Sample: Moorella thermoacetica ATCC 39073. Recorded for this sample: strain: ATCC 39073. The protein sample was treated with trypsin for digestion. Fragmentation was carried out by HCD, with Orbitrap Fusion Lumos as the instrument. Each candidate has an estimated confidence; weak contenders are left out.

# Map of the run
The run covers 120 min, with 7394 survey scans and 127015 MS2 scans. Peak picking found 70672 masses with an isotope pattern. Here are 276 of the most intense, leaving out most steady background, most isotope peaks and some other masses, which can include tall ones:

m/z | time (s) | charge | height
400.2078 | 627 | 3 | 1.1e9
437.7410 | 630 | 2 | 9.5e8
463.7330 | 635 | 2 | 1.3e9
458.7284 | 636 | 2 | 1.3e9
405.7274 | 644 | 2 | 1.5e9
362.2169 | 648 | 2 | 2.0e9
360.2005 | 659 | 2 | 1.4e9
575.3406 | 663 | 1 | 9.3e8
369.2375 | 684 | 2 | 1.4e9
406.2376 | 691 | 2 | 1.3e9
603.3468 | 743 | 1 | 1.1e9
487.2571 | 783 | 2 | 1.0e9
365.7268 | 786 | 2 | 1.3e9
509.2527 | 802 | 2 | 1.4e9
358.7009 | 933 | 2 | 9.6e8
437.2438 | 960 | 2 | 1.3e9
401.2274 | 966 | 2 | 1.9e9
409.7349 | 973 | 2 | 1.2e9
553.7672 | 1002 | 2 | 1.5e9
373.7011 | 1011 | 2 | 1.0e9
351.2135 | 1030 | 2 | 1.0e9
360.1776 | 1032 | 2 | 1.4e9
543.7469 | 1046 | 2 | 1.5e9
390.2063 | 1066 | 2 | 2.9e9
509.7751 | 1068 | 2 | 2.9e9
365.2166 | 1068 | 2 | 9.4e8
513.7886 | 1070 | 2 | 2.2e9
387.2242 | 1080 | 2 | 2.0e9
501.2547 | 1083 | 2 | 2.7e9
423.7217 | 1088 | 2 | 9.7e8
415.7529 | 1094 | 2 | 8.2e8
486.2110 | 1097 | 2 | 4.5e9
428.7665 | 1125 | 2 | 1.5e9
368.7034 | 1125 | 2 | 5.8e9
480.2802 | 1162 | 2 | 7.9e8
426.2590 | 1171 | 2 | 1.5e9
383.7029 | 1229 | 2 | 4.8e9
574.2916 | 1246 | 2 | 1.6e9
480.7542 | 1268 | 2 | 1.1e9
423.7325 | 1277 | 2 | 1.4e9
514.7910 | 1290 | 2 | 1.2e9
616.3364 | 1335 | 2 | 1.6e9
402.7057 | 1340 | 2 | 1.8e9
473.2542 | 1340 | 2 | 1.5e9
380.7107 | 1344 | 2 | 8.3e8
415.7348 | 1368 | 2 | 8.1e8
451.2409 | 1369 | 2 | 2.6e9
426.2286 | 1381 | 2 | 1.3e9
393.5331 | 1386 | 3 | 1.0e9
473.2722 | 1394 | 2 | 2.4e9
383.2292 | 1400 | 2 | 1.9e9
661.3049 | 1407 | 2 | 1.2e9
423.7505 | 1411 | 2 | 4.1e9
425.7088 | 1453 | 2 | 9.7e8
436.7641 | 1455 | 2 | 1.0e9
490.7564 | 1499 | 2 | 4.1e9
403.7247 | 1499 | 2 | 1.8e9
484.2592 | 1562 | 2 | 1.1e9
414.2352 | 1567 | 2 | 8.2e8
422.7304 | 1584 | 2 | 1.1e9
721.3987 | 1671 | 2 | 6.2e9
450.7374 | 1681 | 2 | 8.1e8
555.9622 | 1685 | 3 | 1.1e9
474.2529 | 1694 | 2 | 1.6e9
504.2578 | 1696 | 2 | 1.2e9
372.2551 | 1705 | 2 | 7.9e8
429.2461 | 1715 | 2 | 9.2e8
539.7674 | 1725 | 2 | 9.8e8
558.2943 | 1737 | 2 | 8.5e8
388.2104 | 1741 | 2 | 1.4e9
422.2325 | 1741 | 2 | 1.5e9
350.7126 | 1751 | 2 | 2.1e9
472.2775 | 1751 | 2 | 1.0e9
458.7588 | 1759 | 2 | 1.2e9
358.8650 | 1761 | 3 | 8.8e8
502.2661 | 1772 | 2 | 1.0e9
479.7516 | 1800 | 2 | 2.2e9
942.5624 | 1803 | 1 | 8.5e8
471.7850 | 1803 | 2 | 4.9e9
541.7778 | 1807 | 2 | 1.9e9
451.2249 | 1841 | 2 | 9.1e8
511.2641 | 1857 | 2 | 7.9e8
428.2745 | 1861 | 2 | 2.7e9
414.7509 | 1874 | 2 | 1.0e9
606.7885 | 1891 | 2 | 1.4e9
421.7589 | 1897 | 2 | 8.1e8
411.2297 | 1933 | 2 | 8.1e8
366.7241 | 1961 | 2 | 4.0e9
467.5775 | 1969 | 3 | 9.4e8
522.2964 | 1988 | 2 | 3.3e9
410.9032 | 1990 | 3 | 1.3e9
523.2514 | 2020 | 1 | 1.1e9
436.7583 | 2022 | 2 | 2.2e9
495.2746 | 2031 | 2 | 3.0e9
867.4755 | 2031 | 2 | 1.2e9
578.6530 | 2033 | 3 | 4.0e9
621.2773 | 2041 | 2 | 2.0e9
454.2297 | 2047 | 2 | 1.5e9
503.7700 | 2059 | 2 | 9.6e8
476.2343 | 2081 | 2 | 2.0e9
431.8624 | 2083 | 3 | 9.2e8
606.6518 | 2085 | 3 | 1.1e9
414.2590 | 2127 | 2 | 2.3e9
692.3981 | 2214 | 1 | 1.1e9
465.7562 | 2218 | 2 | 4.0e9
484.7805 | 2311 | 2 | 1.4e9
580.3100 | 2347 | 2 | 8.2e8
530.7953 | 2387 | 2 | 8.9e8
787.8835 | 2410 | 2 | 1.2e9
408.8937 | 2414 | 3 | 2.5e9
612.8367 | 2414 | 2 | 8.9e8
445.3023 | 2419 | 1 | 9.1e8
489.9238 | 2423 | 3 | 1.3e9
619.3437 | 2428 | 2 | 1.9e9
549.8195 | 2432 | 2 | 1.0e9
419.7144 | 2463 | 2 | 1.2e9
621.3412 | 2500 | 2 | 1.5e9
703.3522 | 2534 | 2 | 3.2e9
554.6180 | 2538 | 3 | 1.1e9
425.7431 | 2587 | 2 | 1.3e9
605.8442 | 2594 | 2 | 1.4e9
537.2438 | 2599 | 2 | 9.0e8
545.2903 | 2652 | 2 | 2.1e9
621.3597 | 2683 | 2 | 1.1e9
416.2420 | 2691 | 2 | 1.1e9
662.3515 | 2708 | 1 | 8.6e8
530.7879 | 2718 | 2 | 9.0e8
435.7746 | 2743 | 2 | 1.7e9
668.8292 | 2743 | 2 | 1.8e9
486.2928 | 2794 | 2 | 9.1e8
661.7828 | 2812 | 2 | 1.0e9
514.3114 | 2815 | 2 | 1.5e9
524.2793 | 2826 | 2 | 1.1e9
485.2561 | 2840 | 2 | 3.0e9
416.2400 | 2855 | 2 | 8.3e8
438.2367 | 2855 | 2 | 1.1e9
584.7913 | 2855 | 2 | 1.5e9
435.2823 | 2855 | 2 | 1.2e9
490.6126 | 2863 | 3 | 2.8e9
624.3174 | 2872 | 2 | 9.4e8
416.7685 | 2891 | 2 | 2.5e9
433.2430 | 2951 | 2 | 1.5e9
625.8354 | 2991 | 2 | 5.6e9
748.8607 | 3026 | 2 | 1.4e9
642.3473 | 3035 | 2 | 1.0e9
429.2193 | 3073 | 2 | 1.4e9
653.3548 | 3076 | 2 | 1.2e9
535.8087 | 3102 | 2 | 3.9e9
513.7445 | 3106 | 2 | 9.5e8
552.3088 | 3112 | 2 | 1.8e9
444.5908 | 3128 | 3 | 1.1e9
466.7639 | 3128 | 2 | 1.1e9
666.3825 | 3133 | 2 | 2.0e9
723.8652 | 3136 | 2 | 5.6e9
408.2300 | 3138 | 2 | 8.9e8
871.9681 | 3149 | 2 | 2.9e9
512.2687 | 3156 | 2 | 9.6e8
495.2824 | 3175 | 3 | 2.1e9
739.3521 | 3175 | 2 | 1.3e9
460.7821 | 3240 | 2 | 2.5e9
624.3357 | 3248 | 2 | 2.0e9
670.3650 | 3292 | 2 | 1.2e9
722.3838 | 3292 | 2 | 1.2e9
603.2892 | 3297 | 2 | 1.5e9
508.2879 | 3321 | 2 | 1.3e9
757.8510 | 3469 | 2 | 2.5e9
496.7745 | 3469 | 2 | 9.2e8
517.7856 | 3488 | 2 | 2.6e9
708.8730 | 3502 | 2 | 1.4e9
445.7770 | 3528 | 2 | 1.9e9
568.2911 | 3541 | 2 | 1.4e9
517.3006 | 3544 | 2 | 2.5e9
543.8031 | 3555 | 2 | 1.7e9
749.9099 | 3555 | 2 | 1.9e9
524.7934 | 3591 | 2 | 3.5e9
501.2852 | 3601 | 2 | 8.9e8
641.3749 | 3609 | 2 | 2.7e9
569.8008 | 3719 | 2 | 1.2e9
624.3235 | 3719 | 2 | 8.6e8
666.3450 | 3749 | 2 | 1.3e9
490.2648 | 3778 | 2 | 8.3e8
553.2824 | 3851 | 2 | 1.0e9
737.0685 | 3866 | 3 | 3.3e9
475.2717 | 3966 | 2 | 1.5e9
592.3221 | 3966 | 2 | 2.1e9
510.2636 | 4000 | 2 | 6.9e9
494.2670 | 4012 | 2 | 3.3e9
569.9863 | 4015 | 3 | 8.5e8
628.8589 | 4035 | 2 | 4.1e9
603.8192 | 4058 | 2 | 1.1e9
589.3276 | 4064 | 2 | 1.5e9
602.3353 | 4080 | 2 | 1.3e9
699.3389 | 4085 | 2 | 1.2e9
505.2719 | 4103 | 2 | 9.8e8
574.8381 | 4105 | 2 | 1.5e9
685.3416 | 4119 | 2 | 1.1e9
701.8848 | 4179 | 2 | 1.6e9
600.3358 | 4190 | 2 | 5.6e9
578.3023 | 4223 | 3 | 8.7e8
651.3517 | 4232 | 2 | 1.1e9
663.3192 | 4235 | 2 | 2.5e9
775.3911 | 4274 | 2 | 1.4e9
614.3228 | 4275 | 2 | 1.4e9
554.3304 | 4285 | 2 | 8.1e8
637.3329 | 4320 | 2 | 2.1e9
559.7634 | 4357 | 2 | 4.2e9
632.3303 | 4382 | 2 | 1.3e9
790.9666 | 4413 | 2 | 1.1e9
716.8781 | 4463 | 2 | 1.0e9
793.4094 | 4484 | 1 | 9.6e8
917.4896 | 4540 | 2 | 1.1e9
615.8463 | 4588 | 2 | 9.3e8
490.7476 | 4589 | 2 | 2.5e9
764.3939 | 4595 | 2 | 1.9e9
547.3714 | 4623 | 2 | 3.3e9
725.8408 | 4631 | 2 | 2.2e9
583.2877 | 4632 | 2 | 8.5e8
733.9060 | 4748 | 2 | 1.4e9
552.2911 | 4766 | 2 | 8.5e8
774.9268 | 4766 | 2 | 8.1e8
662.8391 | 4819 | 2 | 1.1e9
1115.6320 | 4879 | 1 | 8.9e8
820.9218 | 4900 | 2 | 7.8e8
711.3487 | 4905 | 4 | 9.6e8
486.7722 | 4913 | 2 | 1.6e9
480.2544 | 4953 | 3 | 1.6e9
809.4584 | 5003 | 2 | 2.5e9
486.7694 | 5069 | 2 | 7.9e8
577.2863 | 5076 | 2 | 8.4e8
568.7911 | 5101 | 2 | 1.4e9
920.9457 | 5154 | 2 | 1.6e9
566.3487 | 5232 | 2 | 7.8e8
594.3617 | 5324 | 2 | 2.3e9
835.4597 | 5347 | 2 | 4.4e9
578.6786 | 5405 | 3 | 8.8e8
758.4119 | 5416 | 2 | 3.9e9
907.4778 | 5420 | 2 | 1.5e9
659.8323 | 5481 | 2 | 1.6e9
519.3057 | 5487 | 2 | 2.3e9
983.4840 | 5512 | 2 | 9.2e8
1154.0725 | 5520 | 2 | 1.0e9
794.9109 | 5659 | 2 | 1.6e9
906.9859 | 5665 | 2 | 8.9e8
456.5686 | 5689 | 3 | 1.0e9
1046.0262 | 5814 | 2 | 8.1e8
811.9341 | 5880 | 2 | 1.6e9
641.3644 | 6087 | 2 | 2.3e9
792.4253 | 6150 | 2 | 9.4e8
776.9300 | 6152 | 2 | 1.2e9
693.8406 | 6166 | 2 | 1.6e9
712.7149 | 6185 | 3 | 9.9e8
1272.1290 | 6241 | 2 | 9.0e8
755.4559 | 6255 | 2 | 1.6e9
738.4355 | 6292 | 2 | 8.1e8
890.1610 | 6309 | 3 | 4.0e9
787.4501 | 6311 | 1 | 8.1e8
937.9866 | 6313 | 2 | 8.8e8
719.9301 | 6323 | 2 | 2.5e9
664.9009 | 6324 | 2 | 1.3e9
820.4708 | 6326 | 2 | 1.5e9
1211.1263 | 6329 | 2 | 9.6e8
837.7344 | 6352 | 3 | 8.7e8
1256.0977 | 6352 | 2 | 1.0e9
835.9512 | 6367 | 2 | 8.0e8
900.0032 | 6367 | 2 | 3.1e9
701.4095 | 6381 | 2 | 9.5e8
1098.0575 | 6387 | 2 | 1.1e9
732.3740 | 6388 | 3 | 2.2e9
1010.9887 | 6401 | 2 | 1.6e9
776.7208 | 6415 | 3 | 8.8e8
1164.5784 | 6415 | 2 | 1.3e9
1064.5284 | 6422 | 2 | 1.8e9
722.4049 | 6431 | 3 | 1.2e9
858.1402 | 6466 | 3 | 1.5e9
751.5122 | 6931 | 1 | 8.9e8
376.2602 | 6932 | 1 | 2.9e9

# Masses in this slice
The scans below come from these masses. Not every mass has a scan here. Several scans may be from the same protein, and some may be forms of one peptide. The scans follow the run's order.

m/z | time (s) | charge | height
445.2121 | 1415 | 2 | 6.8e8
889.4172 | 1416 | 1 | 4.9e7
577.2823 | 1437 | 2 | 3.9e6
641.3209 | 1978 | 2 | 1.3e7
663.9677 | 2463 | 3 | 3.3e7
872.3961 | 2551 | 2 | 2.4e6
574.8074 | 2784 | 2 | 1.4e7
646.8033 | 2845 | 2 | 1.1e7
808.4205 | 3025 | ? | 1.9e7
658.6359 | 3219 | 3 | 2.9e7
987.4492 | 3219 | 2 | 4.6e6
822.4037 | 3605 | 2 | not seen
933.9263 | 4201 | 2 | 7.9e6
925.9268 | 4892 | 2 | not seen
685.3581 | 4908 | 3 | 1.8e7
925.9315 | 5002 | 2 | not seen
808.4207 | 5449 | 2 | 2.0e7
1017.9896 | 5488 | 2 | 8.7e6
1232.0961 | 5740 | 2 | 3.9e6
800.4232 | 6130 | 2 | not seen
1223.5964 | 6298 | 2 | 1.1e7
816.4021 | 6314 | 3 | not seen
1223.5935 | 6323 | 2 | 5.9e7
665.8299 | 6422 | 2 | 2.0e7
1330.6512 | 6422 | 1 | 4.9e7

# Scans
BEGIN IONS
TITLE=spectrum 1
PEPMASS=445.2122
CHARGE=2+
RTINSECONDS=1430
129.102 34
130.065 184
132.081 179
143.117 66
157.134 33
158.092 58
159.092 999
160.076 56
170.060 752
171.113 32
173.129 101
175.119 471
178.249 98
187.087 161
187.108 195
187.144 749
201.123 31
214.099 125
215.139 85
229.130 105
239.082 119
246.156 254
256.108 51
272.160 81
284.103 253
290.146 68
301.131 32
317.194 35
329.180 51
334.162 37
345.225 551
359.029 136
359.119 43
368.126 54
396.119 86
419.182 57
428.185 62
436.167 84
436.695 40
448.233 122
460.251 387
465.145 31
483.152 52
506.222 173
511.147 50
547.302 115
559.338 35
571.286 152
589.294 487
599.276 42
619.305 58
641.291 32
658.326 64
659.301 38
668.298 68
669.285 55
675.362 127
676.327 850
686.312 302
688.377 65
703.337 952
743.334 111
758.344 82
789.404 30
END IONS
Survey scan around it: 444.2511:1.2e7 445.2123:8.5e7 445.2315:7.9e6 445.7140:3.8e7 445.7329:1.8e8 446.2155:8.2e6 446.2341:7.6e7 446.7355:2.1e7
Peak labels:
175.12  y1
246.16  y2
345.23  y3
460.25  y4
589.29  y5
703.34  y6
301.13  b2
158.09  y1-NH3
229.13  y2-NH3
571.29  y5-H2O
686.31  y6-NH3
284.10  b2-NH3
436.70  precursor-NH3(2+)
143.12  int(VA-CO)
171.11  int(VA)
359.12  int(NED)
159.09  immonium W
Assignment: WNEDVAR (confidence 0.99)
Apparently also in the isolation window: TLGISEDR [z=2] - b2 215.14, b3 272.16, y2 290.15, y4 506.22, y5 619.31, y6 676.33

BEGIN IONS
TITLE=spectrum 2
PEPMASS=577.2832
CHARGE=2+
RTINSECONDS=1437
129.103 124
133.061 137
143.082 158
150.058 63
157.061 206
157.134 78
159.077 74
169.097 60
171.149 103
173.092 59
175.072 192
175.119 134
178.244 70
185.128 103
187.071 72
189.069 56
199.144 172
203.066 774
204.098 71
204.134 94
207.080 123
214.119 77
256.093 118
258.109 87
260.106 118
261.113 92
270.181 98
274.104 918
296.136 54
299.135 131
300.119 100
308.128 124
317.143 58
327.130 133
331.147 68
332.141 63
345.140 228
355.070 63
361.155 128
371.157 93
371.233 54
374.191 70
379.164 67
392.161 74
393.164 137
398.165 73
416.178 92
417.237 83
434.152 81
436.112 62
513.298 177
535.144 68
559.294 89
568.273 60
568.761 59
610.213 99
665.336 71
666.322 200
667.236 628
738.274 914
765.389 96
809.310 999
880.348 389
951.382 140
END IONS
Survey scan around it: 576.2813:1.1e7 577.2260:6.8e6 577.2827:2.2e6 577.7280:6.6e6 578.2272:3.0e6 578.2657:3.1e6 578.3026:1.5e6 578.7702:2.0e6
Peak labels: none made
Assignment: no reliable match

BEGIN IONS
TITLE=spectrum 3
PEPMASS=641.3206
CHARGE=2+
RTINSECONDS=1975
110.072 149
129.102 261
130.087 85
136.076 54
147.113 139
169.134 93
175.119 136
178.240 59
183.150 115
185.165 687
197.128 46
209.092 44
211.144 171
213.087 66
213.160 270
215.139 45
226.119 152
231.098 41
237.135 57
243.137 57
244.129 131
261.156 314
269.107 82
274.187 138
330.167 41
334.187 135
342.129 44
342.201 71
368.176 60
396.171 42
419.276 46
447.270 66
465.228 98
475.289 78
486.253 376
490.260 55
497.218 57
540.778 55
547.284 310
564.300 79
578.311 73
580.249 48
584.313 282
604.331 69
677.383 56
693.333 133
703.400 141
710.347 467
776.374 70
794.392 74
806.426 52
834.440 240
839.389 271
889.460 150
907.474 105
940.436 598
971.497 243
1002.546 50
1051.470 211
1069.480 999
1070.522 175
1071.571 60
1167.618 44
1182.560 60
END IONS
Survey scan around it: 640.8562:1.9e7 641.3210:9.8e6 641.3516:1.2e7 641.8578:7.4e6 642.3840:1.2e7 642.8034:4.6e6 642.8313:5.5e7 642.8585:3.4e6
Peak labels:
175.12  y1
274.19  y2
490.26  y4
547.28  y5
710.35  y6
839.39  y7
940.44  y8
1069.48  y9
1182.56  y10
213.16  b2
342.20  b3
1051.47  y9-H2O
185.17  a2
213.09  int(ET-H2O)
231.10  int(ET)
136.08  immonium Y
Assignment: VIETEYGSEVR (confidence 0.99)

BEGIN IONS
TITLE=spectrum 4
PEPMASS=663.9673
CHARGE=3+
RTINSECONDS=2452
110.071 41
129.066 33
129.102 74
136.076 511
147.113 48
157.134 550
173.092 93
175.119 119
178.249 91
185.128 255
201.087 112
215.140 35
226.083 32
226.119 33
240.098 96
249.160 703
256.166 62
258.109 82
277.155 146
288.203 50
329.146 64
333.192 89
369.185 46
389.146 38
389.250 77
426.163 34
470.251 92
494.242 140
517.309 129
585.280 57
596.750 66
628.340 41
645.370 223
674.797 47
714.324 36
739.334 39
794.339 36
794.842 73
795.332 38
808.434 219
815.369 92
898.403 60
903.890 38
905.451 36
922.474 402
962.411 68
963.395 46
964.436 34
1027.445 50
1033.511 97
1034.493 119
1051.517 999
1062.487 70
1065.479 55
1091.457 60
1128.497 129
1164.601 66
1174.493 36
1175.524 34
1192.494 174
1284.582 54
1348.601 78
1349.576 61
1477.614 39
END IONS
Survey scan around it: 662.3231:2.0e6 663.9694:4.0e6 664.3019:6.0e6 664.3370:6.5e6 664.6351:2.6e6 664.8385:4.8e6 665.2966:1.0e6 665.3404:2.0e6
Peak labels:
147.11  y1
333.19  y2
470.25  y3
585.28  y4
714.32  y5
815.37  y6
962.41  y7
1091.46  y8
1192.49  y9
596.75  y9(2+)
1348.60  y11
674.80  y11(2+)
1477.61  y12
185.13  b2
256.17  b3
1175.52  b11
129.10  y1-H2O
898.40  y7-CH4SO
1027.45  y8-CH4SO
1128.50  y9-CH4SO
1174.49  y9-H2O
1284.58  y11-CH4SO
794.34  y13-H2O(2+)
794.84  y13-NH3(2+)
157.13  a2
329.15  int(AEQ)
110.07  immonium H
Assignment: ALAEQEGVTEM[+15.9949]TEDHWK (confidence 0.99)
Apparently also in the isolation window: YIENYQQTLR [z=2] - y1 175.12, b2 277.16, y2 288.20, y3 389.25, y4 517.31, y5 645.37, y6 808.43, y7 922.47, y8 1051.52, y9 1164.60

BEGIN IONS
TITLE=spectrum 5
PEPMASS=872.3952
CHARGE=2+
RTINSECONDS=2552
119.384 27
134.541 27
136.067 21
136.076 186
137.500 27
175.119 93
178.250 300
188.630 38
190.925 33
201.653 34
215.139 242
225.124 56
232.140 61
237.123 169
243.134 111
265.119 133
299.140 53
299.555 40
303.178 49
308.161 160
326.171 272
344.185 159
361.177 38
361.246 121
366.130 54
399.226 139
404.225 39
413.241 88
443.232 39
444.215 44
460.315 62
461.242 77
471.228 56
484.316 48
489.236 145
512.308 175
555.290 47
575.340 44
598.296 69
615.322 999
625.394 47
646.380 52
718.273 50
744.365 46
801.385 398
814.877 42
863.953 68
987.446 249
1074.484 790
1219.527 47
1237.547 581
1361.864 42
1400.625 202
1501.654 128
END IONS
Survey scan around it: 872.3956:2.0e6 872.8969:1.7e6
Peak labels:
175.12  y1
232.14  y2
303.18  y3
404.23  y4
461.24  y5
615.32  y7
744.37  y8
801.39  y9
987.45  y11
1074.48  y12
1237.55  y13
1400.63  y14
1501.65  y15
243.13  b2
344.19  b3
443.23  y5-H2O
444.22  y5-NH3
598.30  y7-NH3
1219.53  y13-H2O
225.12  b2-H2O
326.17  b3-H2O
489.24  b4-H2O
215.14  a2
237.12  int(TY-CO)
265.12  int(TY)
366.13  int(YSD)
136.08  immonium Y
Assignment: EITYYSDAGEPGGTAGR (confidence 0.99)

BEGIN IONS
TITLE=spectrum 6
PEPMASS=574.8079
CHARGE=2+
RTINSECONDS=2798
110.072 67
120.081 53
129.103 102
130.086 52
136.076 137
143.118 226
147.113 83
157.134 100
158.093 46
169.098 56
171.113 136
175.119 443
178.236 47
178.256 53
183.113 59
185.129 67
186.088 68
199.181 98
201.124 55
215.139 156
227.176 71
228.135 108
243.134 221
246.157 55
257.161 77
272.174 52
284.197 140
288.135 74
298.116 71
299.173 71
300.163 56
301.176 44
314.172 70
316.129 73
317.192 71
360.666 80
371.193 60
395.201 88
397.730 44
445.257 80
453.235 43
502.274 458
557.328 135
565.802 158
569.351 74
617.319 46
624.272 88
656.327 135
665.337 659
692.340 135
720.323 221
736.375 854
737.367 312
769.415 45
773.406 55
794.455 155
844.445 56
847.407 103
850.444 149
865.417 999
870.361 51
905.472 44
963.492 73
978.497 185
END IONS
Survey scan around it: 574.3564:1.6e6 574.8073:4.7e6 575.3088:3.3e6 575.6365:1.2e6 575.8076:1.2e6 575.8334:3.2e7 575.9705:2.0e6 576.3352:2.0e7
Peak labels:
175.12  y1
246.16  y2
317.19  y3
445.26  y4
502.27  y5
665.34  y6
736.38  y7
865.42  y8
978.50  y9
171.11  b2
284.20  b3
158.09  y1-NH3
847.41  y8-H2O
143.12  a2
565.80  precursor-H2O(2+)
186.09  int(GQ)
199.18  int(LI-CO)
215.14  int(IE-CO)
227.18  int(LI)
243.13  int(IE)
314.17  int(IEA)
136.08  immonium Y
Assignment: GLIEAYGQAAR (confidence 0.99)
Apparently also in the isolation window: GAVIPAADGQAGVFHTGR [z=3] - b3 228.14, y5 617.32, y7 773.41, y8 844.45

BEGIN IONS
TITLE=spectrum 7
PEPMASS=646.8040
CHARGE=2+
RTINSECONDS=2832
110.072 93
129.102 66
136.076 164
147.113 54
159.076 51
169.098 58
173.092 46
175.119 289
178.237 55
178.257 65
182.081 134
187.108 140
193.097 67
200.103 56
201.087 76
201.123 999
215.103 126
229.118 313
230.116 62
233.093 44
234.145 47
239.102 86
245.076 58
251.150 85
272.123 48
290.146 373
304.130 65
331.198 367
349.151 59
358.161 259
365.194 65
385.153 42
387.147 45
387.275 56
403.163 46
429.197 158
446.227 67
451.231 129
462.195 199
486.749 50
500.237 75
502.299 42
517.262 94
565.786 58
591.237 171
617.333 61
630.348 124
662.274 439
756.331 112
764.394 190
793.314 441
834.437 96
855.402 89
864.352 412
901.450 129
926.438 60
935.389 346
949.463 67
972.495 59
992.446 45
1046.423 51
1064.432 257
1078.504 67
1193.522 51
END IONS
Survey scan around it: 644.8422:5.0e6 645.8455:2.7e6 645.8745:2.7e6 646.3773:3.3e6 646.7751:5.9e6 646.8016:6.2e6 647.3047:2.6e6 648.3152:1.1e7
Peak labels:
147.11  y1
234.15  y2
331.20  y3
446.23  y4
517.26  y5
630.35  y6
834.44  y8
949.46  y9
1078.50  y10
1193.52  y11
215.10  b2
129.10  y1-H2O
429.20  y4-NH3
500.24  y5-NH3
187.11  a2
Assignment: VDEDGFIADPSK (confidence 0.99)

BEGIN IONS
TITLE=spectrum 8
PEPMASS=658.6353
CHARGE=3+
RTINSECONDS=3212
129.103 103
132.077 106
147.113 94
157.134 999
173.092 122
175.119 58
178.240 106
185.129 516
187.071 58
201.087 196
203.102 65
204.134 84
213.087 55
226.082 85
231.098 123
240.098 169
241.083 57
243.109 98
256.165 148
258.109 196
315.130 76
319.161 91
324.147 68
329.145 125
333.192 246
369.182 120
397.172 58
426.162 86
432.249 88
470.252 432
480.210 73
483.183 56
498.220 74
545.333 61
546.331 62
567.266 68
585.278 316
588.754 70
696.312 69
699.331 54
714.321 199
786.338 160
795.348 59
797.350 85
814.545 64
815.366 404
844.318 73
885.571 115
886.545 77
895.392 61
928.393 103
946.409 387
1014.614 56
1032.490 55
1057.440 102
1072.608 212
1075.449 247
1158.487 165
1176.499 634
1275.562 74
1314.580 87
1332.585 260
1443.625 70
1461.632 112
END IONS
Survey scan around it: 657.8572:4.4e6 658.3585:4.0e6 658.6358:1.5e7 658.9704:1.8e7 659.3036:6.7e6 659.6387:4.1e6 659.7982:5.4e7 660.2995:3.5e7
Against scan 4, the neutral mass is about 16.00 Da lighter. Recurring here: scan 4's b2, b3, y1, y2, y3, y4, y5 and y6. Shifted by that mass, divided by the ion's charge: that scan's y7 to 946.41, y8 to 1075.45, y9 to 1176.50, y9(2+) to 588.75, y11 to 1332.59.
Peak labels:
147.11  y1
333.19  y2
470.25  y3
585.28  y4
714.32  y5
815.37  y6
946.41  y7
1075.45  y8
1176.50  y9
588.75  y9(2+)
1275.56  y10
1332.59  y11
1461.63  y12
795.35  y13(2+)
895.39  y15(2+)
185.13  b2
256.17  b3
699.33  b7
129.10  y1-H2O
567.27  y4-H2O
696.31  y5-H2O
797.35  y6-H2O
928.39  y7-H2O
1057.44  y8-H2O
1158.49  y9-H2O
1314.58  y11-H2O
1443.63  y12-H2O
786.34  y13-H2O(2+)
157.13  a2
173.09  int(AE-CO)
187.07  int(EG)
201.09  int(AE)
203.10  int(TE-CO)
213.09  int(TE-H2O)
231.10  int(TE)
240.10  int(EQ-H2O)
258.11  int(EQ)
315.13  int(QEG)
324.15  int(HW)
329.15  int(AEQ)
483.18  int(TEDH)
Assignment: ALAEQEGVTEMTEDHWK (confidence 0.99)

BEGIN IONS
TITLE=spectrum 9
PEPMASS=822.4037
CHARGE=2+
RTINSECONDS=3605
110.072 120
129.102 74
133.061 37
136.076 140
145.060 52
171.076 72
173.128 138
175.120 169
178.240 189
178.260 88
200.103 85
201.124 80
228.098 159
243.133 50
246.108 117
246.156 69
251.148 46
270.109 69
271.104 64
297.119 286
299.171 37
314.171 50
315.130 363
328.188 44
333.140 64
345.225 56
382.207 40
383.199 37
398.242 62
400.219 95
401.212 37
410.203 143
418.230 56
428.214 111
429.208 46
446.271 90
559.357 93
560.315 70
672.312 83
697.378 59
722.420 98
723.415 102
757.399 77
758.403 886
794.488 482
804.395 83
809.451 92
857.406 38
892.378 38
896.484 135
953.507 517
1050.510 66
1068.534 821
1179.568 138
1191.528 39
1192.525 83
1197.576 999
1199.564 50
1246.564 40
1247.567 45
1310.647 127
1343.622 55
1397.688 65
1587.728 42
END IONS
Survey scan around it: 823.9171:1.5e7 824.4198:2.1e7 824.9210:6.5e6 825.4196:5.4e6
Peak labels:
175.12  y1
246.16  y2
345.23  y3
446.27  y4
559.36  y5
722.42  y6
809.45  y7
896.48  y8
953.51  y9
1068.53  y10
1197.58  y11
1310.65  y12
1397.69  y13
145.06  b2
246.11  b3
333.14  b4
1179.57  y11-H2O
228.10  b3-H2O
315.13  b4-H2O
428.21  b5-H2O
173.13  int(SI-CO)
201.12  int(SI)
243.13  int(IE)
136.08  immonium Y
Assignment: SGTSIEN[+0.9840]GSSYLTVAR selected as M+1 (confidence 0.90)

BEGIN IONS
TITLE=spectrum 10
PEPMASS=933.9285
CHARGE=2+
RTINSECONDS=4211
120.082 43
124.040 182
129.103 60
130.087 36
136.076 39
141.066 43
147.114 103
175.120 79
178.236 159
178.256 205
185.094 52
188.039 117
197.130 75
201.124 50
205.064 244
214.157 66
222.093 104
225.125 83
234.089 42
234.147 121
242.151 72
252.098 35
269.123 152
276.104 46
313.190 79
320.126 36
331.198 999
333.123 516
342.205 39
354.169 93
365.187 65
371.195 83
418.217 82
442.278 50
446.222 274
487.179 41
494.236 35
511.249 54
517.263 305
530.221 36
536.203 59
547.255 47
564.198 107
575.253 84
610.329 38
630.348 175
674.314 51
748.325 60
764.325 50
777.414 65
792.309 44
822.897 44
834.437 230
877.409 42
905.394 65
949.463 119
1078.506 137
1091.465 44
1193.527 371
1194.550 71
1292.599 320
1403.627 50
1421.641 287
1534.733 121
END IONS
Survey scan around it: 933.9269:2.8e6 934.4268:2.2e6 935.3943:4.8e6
Against scan 7, this peptide measures about 574.25 Da heavier. Shared peaks include that scan's y3, y4, y5, y6, y8, y9, y10 and y11.
Peak labels:
147.11  y1
234.15  y2
331.20  y3
446.22  y4
517.26  y5
630.35  y6
777.41  y7
834.44  y8
949.46  y9
1078.51  y10
1193.53  y11
1292.60  y12
1534.73  y14
205.06  b2
333.12  b3
575.25  b5
674.31  b6
1421.64  b13
129.10  y1-H2O
130.09  y1-NH3
313.19  y3-H2O
822.90  y15-H2O(2+)
141.07  b2-CH4SO
269.12  b3-CH4SO
511.25  b5-CH4SO
1403.63  b13-H2O
547.26  a5
185.09  int(PS)
214.16  int(QL-CO)
242.15  int(QL)
276.10  int(M[+15.9949]Q)
320.13  int(DGF)
342.21  int(LEV)
371.20  int(QLE)
120.08  immonium F
Assignment: GM[+15.9949]QLEVDEDGFIADPSK (confidence 0.99)

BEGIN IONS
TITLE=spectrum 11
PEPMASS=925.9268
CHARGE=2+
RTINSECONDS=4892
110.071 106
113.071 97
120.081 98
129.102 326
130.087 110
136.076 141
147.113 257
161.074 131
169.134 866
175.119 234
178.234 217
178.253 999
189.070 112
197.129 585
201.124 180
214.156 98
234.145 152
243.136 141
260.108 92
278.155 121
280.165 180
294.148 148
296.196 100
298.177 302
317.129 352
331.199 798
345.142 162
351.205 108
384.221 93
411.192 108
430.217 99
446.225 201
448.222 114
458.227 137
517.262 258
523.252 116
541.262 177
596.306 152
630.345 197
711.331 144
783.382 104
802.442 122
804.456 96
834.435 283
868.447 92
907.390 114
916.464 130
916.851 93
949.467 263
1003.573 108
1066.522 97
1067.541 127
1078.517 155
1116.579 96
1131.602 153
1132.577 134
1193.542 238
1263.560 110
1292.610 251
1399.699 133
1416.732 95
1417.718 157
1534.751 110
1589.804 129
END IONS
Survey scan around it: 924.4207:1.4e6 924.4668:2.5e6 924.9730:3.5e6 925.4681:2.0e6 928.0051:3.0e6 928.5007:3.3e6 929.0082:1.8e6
Relative to scan 10, this peptide measures about 16.00 Da lighter. The peaks in common include scan 10's y5, y6, y8, y9, y10, y11, y12 and y14. Shifted by that mass: that scan's b3 to 317.13.
Peak labels:
147.11  y1
234.15  y2
331.20  y3
446.23  y4
517.26  y5
630.35  y6
834.44  y8
949.47  y9
1078.52  y10
1193.54  y11
1292.61  y12
711.33  y13(2+)
1534.75  y14
189.07  b2
317.13  b3
430.22  b4
129.10  y1-H2O
130.09  y1-NH3
161.07  a2
120.08  immonium F
Assignment: GMQLEVDEDGFIADPSK (confidence 0.99)

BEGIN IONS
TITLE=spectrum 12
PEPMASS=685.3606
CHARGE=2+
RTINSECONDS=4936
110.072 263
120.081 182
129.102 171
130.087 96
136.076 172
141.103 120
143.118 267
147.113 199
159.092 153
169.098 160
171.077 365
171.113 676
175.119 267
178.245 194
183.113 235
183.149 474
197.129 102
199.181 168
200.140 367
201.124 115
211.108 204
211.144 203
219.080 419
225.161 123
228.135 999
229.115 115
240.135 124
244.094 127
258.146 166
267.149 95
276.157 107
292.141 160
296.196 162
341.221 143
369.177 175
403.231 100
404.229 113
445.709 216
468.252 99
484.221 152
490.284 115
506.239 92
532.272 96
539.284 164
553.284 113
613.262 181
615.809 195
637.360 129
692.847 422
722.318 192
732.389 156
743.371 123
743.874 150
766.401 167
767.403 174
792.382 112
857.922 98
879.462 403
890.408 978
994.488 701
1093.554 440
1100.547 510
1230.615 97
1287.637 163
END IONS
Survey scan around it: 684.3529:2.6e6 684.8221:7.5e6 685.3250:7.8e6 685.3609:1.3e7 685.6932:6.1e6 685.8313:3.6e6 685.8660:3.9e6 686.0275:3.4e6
Peak labels:
147.11  y1
722.32  y5
890.41  y7
445.71  y7(2+)
1100.55  y9
171.11  b2
129.10  y1-H2O
130.09  y1-NH3
143.12  a2
484.22  int(PAWE)
613.26  int(PAWEE)
159.09  immonium W
Assignment: VAVPLPAWEEMK (confidence 0.85) / VAVPLPAWEMEK (confidence 0.05)
Apparently also in the isolation window: INIIDTPGHVDFTVEVER [z=3] - y1 175.12, b2 228.14, b3 341.22, y3 403.23, y4 532.27, y6 732.39, y7 879.46, y8 994.49, y9 1093.55, y10 1230.62, y11 1287.64

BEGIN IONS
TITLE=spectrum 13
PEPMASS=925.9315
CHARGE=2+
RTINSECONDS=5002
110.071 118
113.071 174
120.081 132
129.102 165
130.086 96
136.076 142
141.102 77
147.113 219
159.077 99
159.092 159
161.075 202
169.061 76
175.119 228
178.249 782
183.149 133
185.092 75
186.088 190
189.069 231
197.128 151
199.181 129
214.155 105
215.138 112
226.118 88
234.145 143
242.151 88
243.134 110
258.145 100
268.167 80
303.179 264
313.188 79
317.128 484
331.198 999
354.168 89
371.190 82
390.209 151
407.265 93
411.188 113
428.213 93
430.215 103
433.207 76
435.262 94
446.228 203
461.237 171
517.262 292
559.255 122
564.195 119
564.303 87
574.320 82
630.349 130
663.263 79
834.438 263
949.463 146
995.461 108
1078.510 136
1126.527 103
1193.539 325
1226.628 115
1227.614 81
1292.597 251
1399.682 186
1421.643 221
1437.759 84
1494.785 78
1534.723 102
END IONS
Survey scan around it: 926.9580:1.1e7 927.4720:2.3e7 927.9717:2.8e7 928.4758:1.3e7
Same precursor as scan 11, but 2 min later. Shared peaks include that scan's y5, y6, y8, y9, y10, y11, y12 and y14.
Peak labels:
147.11  y1
234.15  y2
331.20  y3
446.23  y4
517.26  y5
630.35  y6
834.44  y8
949.46  y9
1078.51  y10
1193.54  y11
1292.60  y12
1421.64  y13
1534.72  y14
189.07  b2
317.13  b3
430.22  b4
559.26  b5
129.10  y1-H2O
130.09  y1-NH3
313.19  y3-H2O
428.21  y4-H2O
161.08  a2
185.09  int(PS)
214.16  int(QL-CO)
215.14  int(LE-CO)
242.15  int(QL)
243.13  int(LE)
371.19  int(QLE)
433.21  int(DGFI)
120.08  immonium F
Assignment: GMQLEVDEDGFIADPSK (confidence 0.99)

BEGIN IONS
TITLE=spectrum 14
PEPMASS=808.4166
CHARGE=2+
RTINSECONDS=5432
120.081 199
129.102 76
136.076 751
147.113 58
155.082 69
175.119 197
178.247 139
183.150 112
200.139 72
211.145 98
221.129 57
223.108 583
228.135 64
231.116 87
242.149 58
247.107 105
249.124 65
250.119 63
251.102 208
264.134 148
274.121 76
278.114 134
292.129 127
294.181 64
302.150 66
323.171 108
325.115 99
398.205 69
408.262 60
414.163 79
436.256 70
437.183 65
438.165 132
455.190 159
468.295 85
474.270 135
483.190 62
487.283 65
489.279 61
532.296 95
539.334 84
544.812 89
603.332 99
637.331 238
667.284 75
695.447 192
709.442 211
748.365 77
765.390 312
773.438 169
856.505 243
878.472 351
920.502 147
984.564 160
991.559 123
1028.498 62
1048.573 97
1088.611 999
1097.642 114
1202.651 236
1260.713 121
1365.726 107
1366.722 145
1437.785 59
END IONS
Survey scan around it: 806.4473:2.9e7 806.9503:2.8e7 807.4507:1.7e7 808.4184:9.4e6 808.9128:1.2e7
Peak labels:
175.12  y1
532.30  y4
603.33  y5
773.44  y7
920.50  y8
1048.57  y9
292.13  b2
455.19  b3
468.30  y4-CH4SO
539.33  y5-CH4SO
709.44  y7-CH4SO
856.51  y8-CH4SO
984.56  y9-CH4SO
1260.71  y11-CH4SO
274.12  b2-H2O
437.18  b3-H2O
438.17  b3-NH3
264.13  a2
242.15  int(GIA)
120.08  immonium F
136.08  immonium Y
Assignment: QYYLQFGIAPM[+15.9949]IR (confidence 0.99)

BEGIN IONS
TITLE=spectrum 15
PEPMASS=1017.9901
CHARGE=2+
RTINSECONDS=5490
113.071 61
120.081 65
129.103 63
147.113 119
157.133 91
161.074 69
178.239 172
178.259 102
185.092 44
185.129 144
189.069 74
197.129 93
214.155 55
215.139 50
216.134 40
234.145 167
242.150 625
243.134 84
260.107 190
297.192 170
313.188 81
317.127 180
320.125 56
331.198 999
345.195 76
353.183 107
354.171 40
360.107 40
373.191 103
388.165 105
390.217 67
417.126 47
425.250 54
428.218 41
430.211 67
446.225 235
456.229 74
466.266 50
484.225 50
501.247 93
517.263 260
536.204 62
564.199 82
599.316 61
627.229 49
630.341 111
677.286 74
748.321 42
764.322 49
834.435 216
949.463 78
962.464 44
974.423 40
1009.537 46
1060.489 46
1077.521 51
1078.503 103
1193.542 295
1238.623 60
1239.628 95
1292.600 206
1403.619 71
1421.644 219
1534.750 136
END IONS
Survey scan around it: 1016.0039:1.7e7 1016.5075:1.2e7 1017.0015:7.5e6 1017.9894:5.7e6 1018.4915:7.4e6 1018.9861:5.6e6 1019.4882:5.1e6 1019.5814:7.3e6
Relative to scan 13, this peptide measures about 184.12 Da heavier. Shared peaks include that scan's y5, y6, y8, y9, y10, y11, y12 and y13. Shifted by that mass: that scan's b2 to 373.19 (b4 here), b3 to 501.25 (b5 here).
Peak labels:
147.11  y1
234.15  y2
331.20  y3
446.23  y4
517.26  y5
630.34  y6
834.44  y8
949.46  y9
1078.50  y10
1193.54  y11
1292.60  y12
1421.64  y13
185.13  b2
242.15  b3
373.19  b4
501.25  b5
129.10  y1-H2O
216.13  y2-H2O
313.19  y3-H2O
428.22  y4-H2O
1060.49  y10-H2O
484.23  b5-NH3
157.13  a2
214.16  a3
345.20  a4
161.07  int(GM-CO)
185.09  int(PS)
189.07  int(GM)
215.14  int(LE-CO)
243.13  int(LE)
260.11  int(MQ)
317.13  int(GMQ)
320.13  int(DGF)
360.11  int(DED)
388.17  int(AGMQ)
417.13  int(DEDG)
430.21  int(GMQL)
120.08  immonium F
Assignment: LAGMQLEVDEDGFIADPSK (confidence 0.99)

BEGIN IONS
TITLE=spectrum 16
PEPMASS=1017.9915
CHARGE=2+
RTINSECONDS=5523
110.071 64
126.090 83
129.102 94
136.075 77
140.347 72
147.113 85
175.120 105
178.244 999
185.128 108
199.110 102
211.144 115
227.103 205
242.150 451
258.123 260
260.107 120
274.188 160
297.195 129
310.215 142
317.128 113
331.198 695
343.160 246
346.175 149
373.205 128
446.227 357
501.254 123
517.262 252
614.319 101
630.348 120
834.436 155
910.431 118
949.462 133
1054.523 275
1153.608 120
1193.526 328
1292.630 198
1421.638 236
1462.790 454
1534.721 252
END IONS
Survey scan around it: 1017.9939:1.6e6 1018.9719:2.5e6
The same precursor as scan 15. The peaks in common include that scan's y3, y4, y5, y6, y8, y9, y11 and y13.
Peak labels:
147.11  y1
331.20  y3
446.23  y4
517.26  y5
630.35  y6
834.44  y8
949.46  y9
1193.53  y11
1421.64  y13
1534.72  y14
185.13  b2
242.15  b3
501.25  b5
129.10  y1-H2O
260.11  int(MQ)
317.13  int(GMQ)
Assignment: LAGMQLEVDEDGFIADPSK (confidence 0.99)

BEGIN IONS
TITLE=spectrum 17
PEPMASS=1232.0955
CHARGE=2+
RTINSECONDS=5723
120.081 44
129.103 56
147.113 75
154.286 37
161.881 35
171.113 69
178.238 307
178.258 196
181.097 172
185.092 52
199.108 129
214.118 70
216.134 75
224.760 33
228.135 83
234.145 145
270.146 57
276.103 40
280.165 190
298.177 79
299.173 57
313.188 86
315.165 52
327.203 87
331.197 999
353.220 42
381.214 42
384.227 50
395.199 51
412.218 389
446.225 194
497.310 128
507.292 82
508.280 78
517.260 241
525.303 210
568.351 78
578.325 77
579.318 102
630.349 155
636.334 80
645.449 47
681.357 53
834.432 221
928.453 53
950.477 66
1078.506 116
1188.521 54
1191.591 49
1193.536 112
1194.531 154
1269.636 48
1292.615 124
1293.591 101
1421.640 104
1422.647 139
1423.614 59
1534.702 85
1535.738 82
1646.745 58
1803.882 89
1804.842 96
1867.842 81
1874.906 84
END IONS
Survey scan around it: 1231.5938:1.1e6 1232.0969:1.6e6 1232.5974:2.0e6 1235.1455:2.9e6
Peak labels:
147.11  y1
234.15  y2
331.20  y3
446.23  y4
517.26  y5
630.35  y6
834.43  y8
1078.51  y10
1193.54  y11
1292.62  y12
1421.64  y13
199.11  b2
298.18  b3
412.22  b4
525.30  b5
928.45  b9
1269.64  b12
129.10  y1-H2O
216.13  y2-H2O
313.19  y3-H2O
181.10  b2-H2O
280.17  b3-H2O
507.29  b5-H2O
508.28  b5-NH3
578.33  b6-H2O
579.32  b6-NH3
636.33  b7-NH3
171.11  a2
497.31  a5
185.09  int(PS)
214.12  int(VN)
228.14  int(NL)
276.10  int(M[+15.9949]Q)
299.17  int(NLA)
315.17  int(TVN)
327.20  int(VNL)
120.08  immonium F
1194.53  y11 13C
1422.65  y13 13C
Assignment: PTVNLAGM[+15.9949]QLEVDEDGFIADPSK selected as M+1 (confidence 0.99)

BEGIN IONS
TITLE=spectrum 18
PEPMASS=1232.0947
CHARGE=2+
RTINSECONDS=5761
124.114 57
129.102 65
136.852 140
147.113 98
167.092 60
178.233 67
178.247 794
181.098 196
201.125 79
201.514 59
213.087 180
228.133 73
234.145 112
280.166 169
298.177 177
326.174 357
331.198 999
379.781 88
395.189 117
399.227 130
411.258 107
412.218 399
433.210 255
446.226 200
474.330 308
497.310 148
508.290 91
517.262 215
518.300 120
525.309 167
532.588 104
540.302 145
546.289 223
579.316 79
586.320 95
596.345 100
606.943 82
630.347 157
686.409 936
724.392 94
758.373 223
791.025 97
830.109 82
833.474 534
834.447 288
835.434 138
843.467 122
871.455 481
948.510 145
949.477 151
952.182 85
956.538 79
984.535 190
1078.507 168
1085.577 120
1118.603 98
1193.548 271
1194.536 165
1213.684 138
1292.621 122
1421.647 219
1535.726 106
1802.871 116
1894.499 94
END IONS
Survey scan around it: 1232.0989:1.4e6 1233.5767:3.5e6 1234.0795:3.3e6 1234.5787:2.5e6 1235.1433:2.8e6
Peak labels:
147.11  y1
234.15  y2
331.20  y3
446.23  y4
517.26  y5
630.35  y6
834.45  y8
949.48  y9
1078.51  y10
1193.55  y11
1292.62  y12
1421.65  y13
298.18  b3
412.22  b4
525.31  b5
596.35  b6
129.10  y1-H2O
181.10  b2-H2O
280.17  b3-H2O
395.19  b4-NH3
579.32  b6-NH3
497.31  a5
433.21  int(DGFI)
Assignment: PTVNLAGM[+15.9949]QLEVDEDGFIADPSK selected as M+1 (confidence 0.99)

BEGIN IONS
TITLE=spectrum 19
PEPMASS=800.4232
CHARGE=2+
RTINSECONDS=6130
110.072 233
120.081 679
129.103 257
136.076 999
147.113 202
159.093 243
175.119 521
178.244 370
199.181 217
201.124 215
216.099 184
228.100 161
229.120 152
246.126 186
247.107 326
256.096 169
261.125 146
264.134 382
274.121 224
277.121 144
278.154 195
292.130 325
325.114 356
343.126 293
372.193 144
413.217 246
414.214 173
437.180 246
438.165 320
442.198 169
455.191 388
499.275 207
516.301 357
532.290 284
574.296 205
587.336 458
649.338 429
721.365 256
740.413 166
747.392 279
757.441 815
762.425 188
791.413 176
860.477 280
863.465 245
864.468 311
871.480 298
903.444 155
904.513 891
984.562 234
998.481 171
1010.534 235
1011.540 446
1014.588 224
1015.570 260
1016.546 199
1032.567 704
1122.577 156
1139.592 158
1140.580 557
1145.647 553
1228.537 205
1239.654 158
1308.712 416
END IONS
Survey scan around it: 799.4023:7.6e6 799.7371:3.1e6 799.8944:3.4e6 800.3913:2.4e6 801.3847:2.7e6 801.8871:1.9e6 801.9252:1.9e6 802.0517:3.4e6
Relative to scan 14, the neutral mass is about 15.99 Da lighter. The peaks in common include that scan's b2, b3 and y1. Moved by the same mass: that scan's y4 to 516.30, y5 to 587.34, y7 to 757.44, y8 to 904.51, y9 to 1032.57.
Peak labels:
175.12  y1
516.30  y4
587.34  y5
757.44  y7
904.51  y8
1032.57  y9
1145.65  y10
1308.71  y11
292.13  b2
455.19  b3
499.28  y4-NH3
740.41  y7-NH3
274.12  b2-H2O
437.18  b3-H2O
438.17  b3-NH3
264.13  a2
791.41  precursor-H2O(2+)
120.08  immonium F
136.08  immonium Y
Assignment: QYYLQFGIAPMIR (confidence 0.99)
Apparently also in the isolation window: DGTSVEFTIGSNIMK [z=2] - y1 147.11, y2 278.15, y6 649.34, y7 762.43, y8 863.47, y9 1010.53

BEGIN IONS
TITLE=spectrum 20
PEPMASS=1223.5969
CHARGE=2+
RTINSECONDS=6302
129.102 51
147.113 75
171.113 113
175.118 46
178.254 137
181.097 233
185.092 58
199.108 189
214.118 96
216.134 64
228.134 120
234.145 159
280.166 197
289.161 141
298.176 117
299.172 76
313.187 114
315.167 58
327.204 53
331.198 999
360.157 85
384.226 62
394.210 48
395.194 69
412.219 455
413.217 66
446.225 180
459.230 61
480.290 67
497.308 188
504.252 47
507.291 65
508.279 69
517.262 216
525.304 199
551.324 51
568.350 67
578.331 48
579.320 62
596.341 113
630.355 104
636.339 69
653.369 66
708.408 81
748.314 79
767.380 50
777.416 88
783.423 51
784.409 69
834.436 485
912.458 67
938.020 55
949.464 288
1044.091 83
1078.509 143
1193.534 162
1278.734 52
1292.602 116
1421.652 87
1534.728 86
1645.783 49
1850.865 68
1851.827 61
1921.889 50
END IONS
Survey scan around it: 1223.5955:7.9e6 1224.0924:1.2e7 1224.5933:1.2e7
Against scan 16, the neutral mass is about 411.21 Da heavier. Recurring here: scan 16's y3, y4, y5, y8, y9, y11, y13 and y14. Shifted by that mass: that scan's b2 to 596.34 (b6 here), b3 to 653.37 (b7 here), b5 to 912.46 (b9 here).
Peak labels:
147.11  y1
234.15  y2
331.20  y3
446.23  y4
517.26  y5
777.42  y7
834.44  y8
949.46  y9
1078.51  y10
1193.53  y11
1292.60  y12
1421.65  y13
1534.73  y14
1850.87  y17
1921.89  y18
199.11  b2
298.18  b3
412.22  b4
525.30  b5
596.34  b6
653.37  b7
784.41  b8
912.46  b9
129.10  y1-H2O
216.13  y2-H2O
313.19  y3-H2O
181.10  b2-H2O
280.17  b3-H2O
394.21  b4-H2O
395.19  b4-NH3
507.29  b5-H2O
508.28  b5-NH3
578.33  b6-H2O
579.32  b6-NH3
636.34  b7-NH3
767.38  b8-NH3
171.11  a2
384.23  a4
497.31  a5
568.35  a6
185.09  int(PS)
214.12  int(VN)
228.13  int(NL)
299.17  int(NLA)
315.17  int(TVN)
327.20  int(VNL)
Assignment: PTVNLAGMQLEVDEDGFIADPSK (confidence 0.99)

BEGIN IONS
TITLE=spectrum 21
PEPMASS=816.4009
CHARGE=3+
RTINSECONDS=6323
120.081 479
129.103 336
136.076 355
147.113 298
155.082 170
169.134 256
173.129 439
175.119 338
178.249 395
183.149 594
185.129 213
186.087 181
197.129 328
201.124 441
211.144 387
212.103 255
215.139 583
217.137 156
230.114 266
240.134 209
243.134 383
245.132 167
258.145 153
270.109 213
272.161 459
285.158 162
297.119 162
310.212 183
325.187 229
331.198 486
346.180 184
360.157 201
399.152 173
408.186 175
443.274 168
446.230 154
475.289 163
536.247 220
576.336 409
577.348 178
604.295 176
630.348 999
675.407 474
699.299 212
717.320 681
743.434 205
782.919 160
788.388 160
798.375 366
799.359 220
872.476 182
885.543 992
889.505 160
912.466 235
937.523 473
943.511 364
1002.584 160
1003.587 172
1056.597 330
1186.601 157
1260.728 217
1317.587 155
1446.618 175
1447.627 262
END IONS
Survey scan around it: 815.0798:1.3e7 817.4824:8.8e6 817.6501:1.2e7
Peak labels:
147.11  y1
331.20  y3
446.23  y4
630.35  y6
912.47  b9
129.10  y1-H2O
120.08  immonium F
Assignment: PTVNLAGMQLEVDEDGFIADPSK selected as M+1 (confidence 0.60) / something unlisted (confidence 0.40)

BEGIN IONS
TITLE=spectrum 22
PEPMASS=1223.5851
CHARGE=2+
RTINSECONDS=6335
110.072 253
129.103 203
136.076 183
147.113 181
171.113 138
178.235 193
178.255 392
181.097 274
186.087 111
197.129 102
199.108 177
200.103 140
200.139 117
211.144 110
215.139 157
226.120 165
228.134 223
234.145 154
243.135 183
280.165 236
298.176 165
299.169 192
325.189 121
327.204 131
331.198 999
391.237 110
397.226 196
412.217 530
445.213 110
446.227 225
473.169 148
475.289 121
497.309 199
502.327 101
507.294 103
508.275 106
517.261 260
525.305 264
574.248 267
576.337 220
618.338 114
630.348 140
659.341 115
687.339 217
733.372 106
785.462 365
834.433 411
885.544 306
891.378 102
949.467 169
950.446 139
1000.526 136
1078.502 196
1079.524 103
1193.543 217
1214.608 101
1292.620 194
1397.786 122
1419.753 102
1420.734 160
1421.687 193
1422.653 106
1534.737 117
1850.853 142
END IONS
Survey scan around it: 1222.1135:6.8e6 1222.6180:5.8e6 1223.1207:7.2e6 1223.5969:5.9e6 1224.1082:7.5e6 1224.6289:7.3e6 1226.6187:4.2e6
Same precursor as scan 20. The peaks in common include scan 20's y5, y8, y9, y10, y11, y12, y14 and y17.
Peak labels:
147.11  y1
234.15  y2
331.20  y3
446.23  y4
517.26  y5
630.35  y6
834.43  y8
949.47  y9
1078.50  y10
1193.54  y11
1292.62  y12
1534.74  y14
1850.85  y17
199.11  b2
298.18  b3
412.22  b4
525.31  b5
129.10  y1-H2O
181.10  b2-H2O
280.17  b3-H2O
507.29  b5-H2O
508.28  b5-NH3
171.11  a2
497.31  a5
1214.61  precursor-H2O(2+)
200.14  int(NL-CO)
215.14  int(LE-CO)
228.13  int(NL)
243.14  int(LE)
299.17  int(NLA)
327.20  int(VNL)
Assignment: PTVNLAGMQLEVDEDGFIADPSK (confidence 0.90)

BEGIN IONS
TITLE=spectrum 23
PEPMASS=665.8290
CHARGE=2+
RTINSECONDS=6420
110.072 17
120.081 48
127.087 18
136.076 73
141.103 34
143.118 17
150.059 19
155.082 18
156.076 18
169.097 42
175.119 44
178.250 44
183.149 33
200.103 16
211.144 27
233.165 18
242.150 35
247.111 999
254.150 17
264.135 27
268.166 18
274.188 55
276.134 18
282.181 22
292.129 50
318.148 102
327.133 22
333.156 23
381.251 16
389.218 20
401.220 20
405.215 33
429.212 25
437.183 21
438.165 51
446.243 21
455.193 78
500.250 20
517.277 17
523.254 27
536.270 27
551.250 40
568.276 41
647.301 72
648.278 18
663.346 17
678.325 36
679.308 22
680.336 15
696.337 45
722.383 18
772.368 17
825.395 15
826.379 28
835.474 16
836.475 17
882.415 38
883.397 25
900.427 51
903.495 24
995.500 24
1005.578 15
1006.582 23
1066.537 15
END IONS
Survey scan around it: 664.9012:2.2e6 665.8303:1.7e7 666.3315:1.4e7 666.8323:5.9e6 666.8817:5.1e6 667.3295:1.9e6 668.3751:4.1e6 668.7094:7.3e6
Compared with scan 19, the neutral mass is about 269.19 Da lighter. Recurring here: scan 19's b2 and b3. Moved by the same mass: that scan's y4 to 247.11 (y2 here), y5 to 318.15 (y3 here).
Peak labels:
150.06  y1
247.11  y2
318.15  y3
292.13  b2
455.19  b3
568.28  b4
696.34  b5
900.43  b7
437.18  b3-H2O
438.17  b3-NH3
551.25  b4-NH3
678.33  b5-H2O
679.31  b5-NH3
825.40  b6-H2O
826.38  b6-NH3
882.42  b7-H2O
883.40  b7-NH3
995.50  b8-H2O
1066.54  b9-H2O
264.14  a2
141.10  int(AP-CO)
169.10  int(AP)
242.15  int(LQ)
276.13  int(QF)
282.18  int(IAP)
327.13  int(YY)
333.16  int(QFG)
389.22  int(LQF)
405.22  int(YLQ)
446.24  int(LQFG)
120.08  immonium F
136.08  immonium Y
Assignment: QYYLQFGIAPM (confidence 0.99)

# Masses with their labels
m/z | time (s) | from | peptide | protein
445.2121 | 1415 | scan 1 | WNEDVAR | DsrC-like protein (Q2RI05)
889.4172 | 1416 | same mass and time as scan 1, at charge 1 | WNEDVAR | DsrC-like protein (Q2RI05)
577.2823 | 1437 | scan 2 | unknown | -
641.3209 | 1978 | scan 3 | VIETEYGSEVR | IMPACT family member YigZ (Q2RKI8)
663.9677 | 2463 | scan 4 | ALAEQEGVTEM[+15.9949]TEDHWK | DsrC-like protein (Q2RI05)
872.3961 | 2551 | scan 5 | EITYYSDAGEPGGTAGR | IMPACT family member YigZ (Q2RKI8)
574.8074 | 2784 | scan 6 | GLIEAYGQAAR | IMPACT family member YigZ (Q2RKI8)
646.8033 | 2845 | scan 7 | VDEDGFIADPSK | DsrC-like protein (Q2RI05)
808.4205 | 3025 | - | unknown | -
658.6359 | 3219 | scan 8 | ALAEQEGVTEMTEDHWK | DsrC-like protein (Q2RI05)
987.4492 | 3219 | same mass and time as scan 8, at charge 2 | ALAEQEGVTEMTEDHWK | DsrC-like protein (Q2RI05)
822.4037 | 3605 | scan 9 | SGTSIEN[+0.9840]GSSYLTVAR selected as M+1 | IMPACT family member YigZ (Q2RKI8)
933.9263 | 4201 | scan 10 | GM[+15.9949]QLEVDEDGFIADPSK | DsrC-like protein (Q2RI05)
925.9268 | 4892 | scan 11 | GMQLEVDEDGFIADPSK | DsrC-like protein (Q2RI05)
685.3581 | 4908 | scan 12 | VAVPLPAWEEMK | IMPACT family member YigZ (Q2RKI8)
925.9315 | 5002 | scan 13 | GMQLEVDEDGFIADPSK | DsrC-like protein (Q2RI05)
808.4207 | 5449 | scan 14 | QYYLQFGIAPM[+15.9949]IR | DsrC-like protein (Q2RI05)
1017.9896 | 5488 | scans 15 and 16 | LAGMQLEVDEDGFIADPSK | DsrC-like protein (Q2RI05)
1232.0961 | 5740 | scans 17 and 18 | PTVNLAGM[+15.9949]QLEVDEDGFIADPSK selected as M+1 | DsrC-like protein (Q2RI05)
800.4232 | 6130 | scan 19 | QYYLQFGIAPMIR | DsrC-like protein (Q2RI05)
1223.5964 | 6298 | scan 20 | PTVNLAGMQLEVDEDGFIADPSK | DsrC-like protein (Q2RI05)
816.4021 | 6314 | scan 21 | PTVNLAGMQLEVDEDGFIADPSK selected as M+1 (uncertain) | DsrC-like protein (Q2RI05), if the peptide is right
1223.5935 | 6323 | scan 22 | PTVNLAGMQLEVDEDGFIADPSK | DsrC-like protein (Q2RI05)
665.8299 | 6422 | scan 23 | QYYLQFGIAPM | DsrC-like protein (Q2RI05)
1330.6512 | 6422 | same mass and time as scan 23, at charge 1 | QYYLQFGIAPM | DsrC-like protein (Q2RI05)

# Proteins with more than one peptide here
- Scans 1, 4, 7, 8, 10, 11, 13, 14, 15, 16, 17, 18, 19, 20, 22 and 23: 8 peptides of DsrC-like protein (Moth_1632, Q2RI05). These scans cover residues 2-48 and 55-67 of its 105 residues. Scan 21 may belong here too.
- Scans 3, 5, 6, 9 and 12: 5 peptides of IMPACT family member YigZ (Moth_0733, Q2RKI8). These scans cover residues 14-29, 84-100, 131-141, 181-191 and 194-205 of its 212 residues.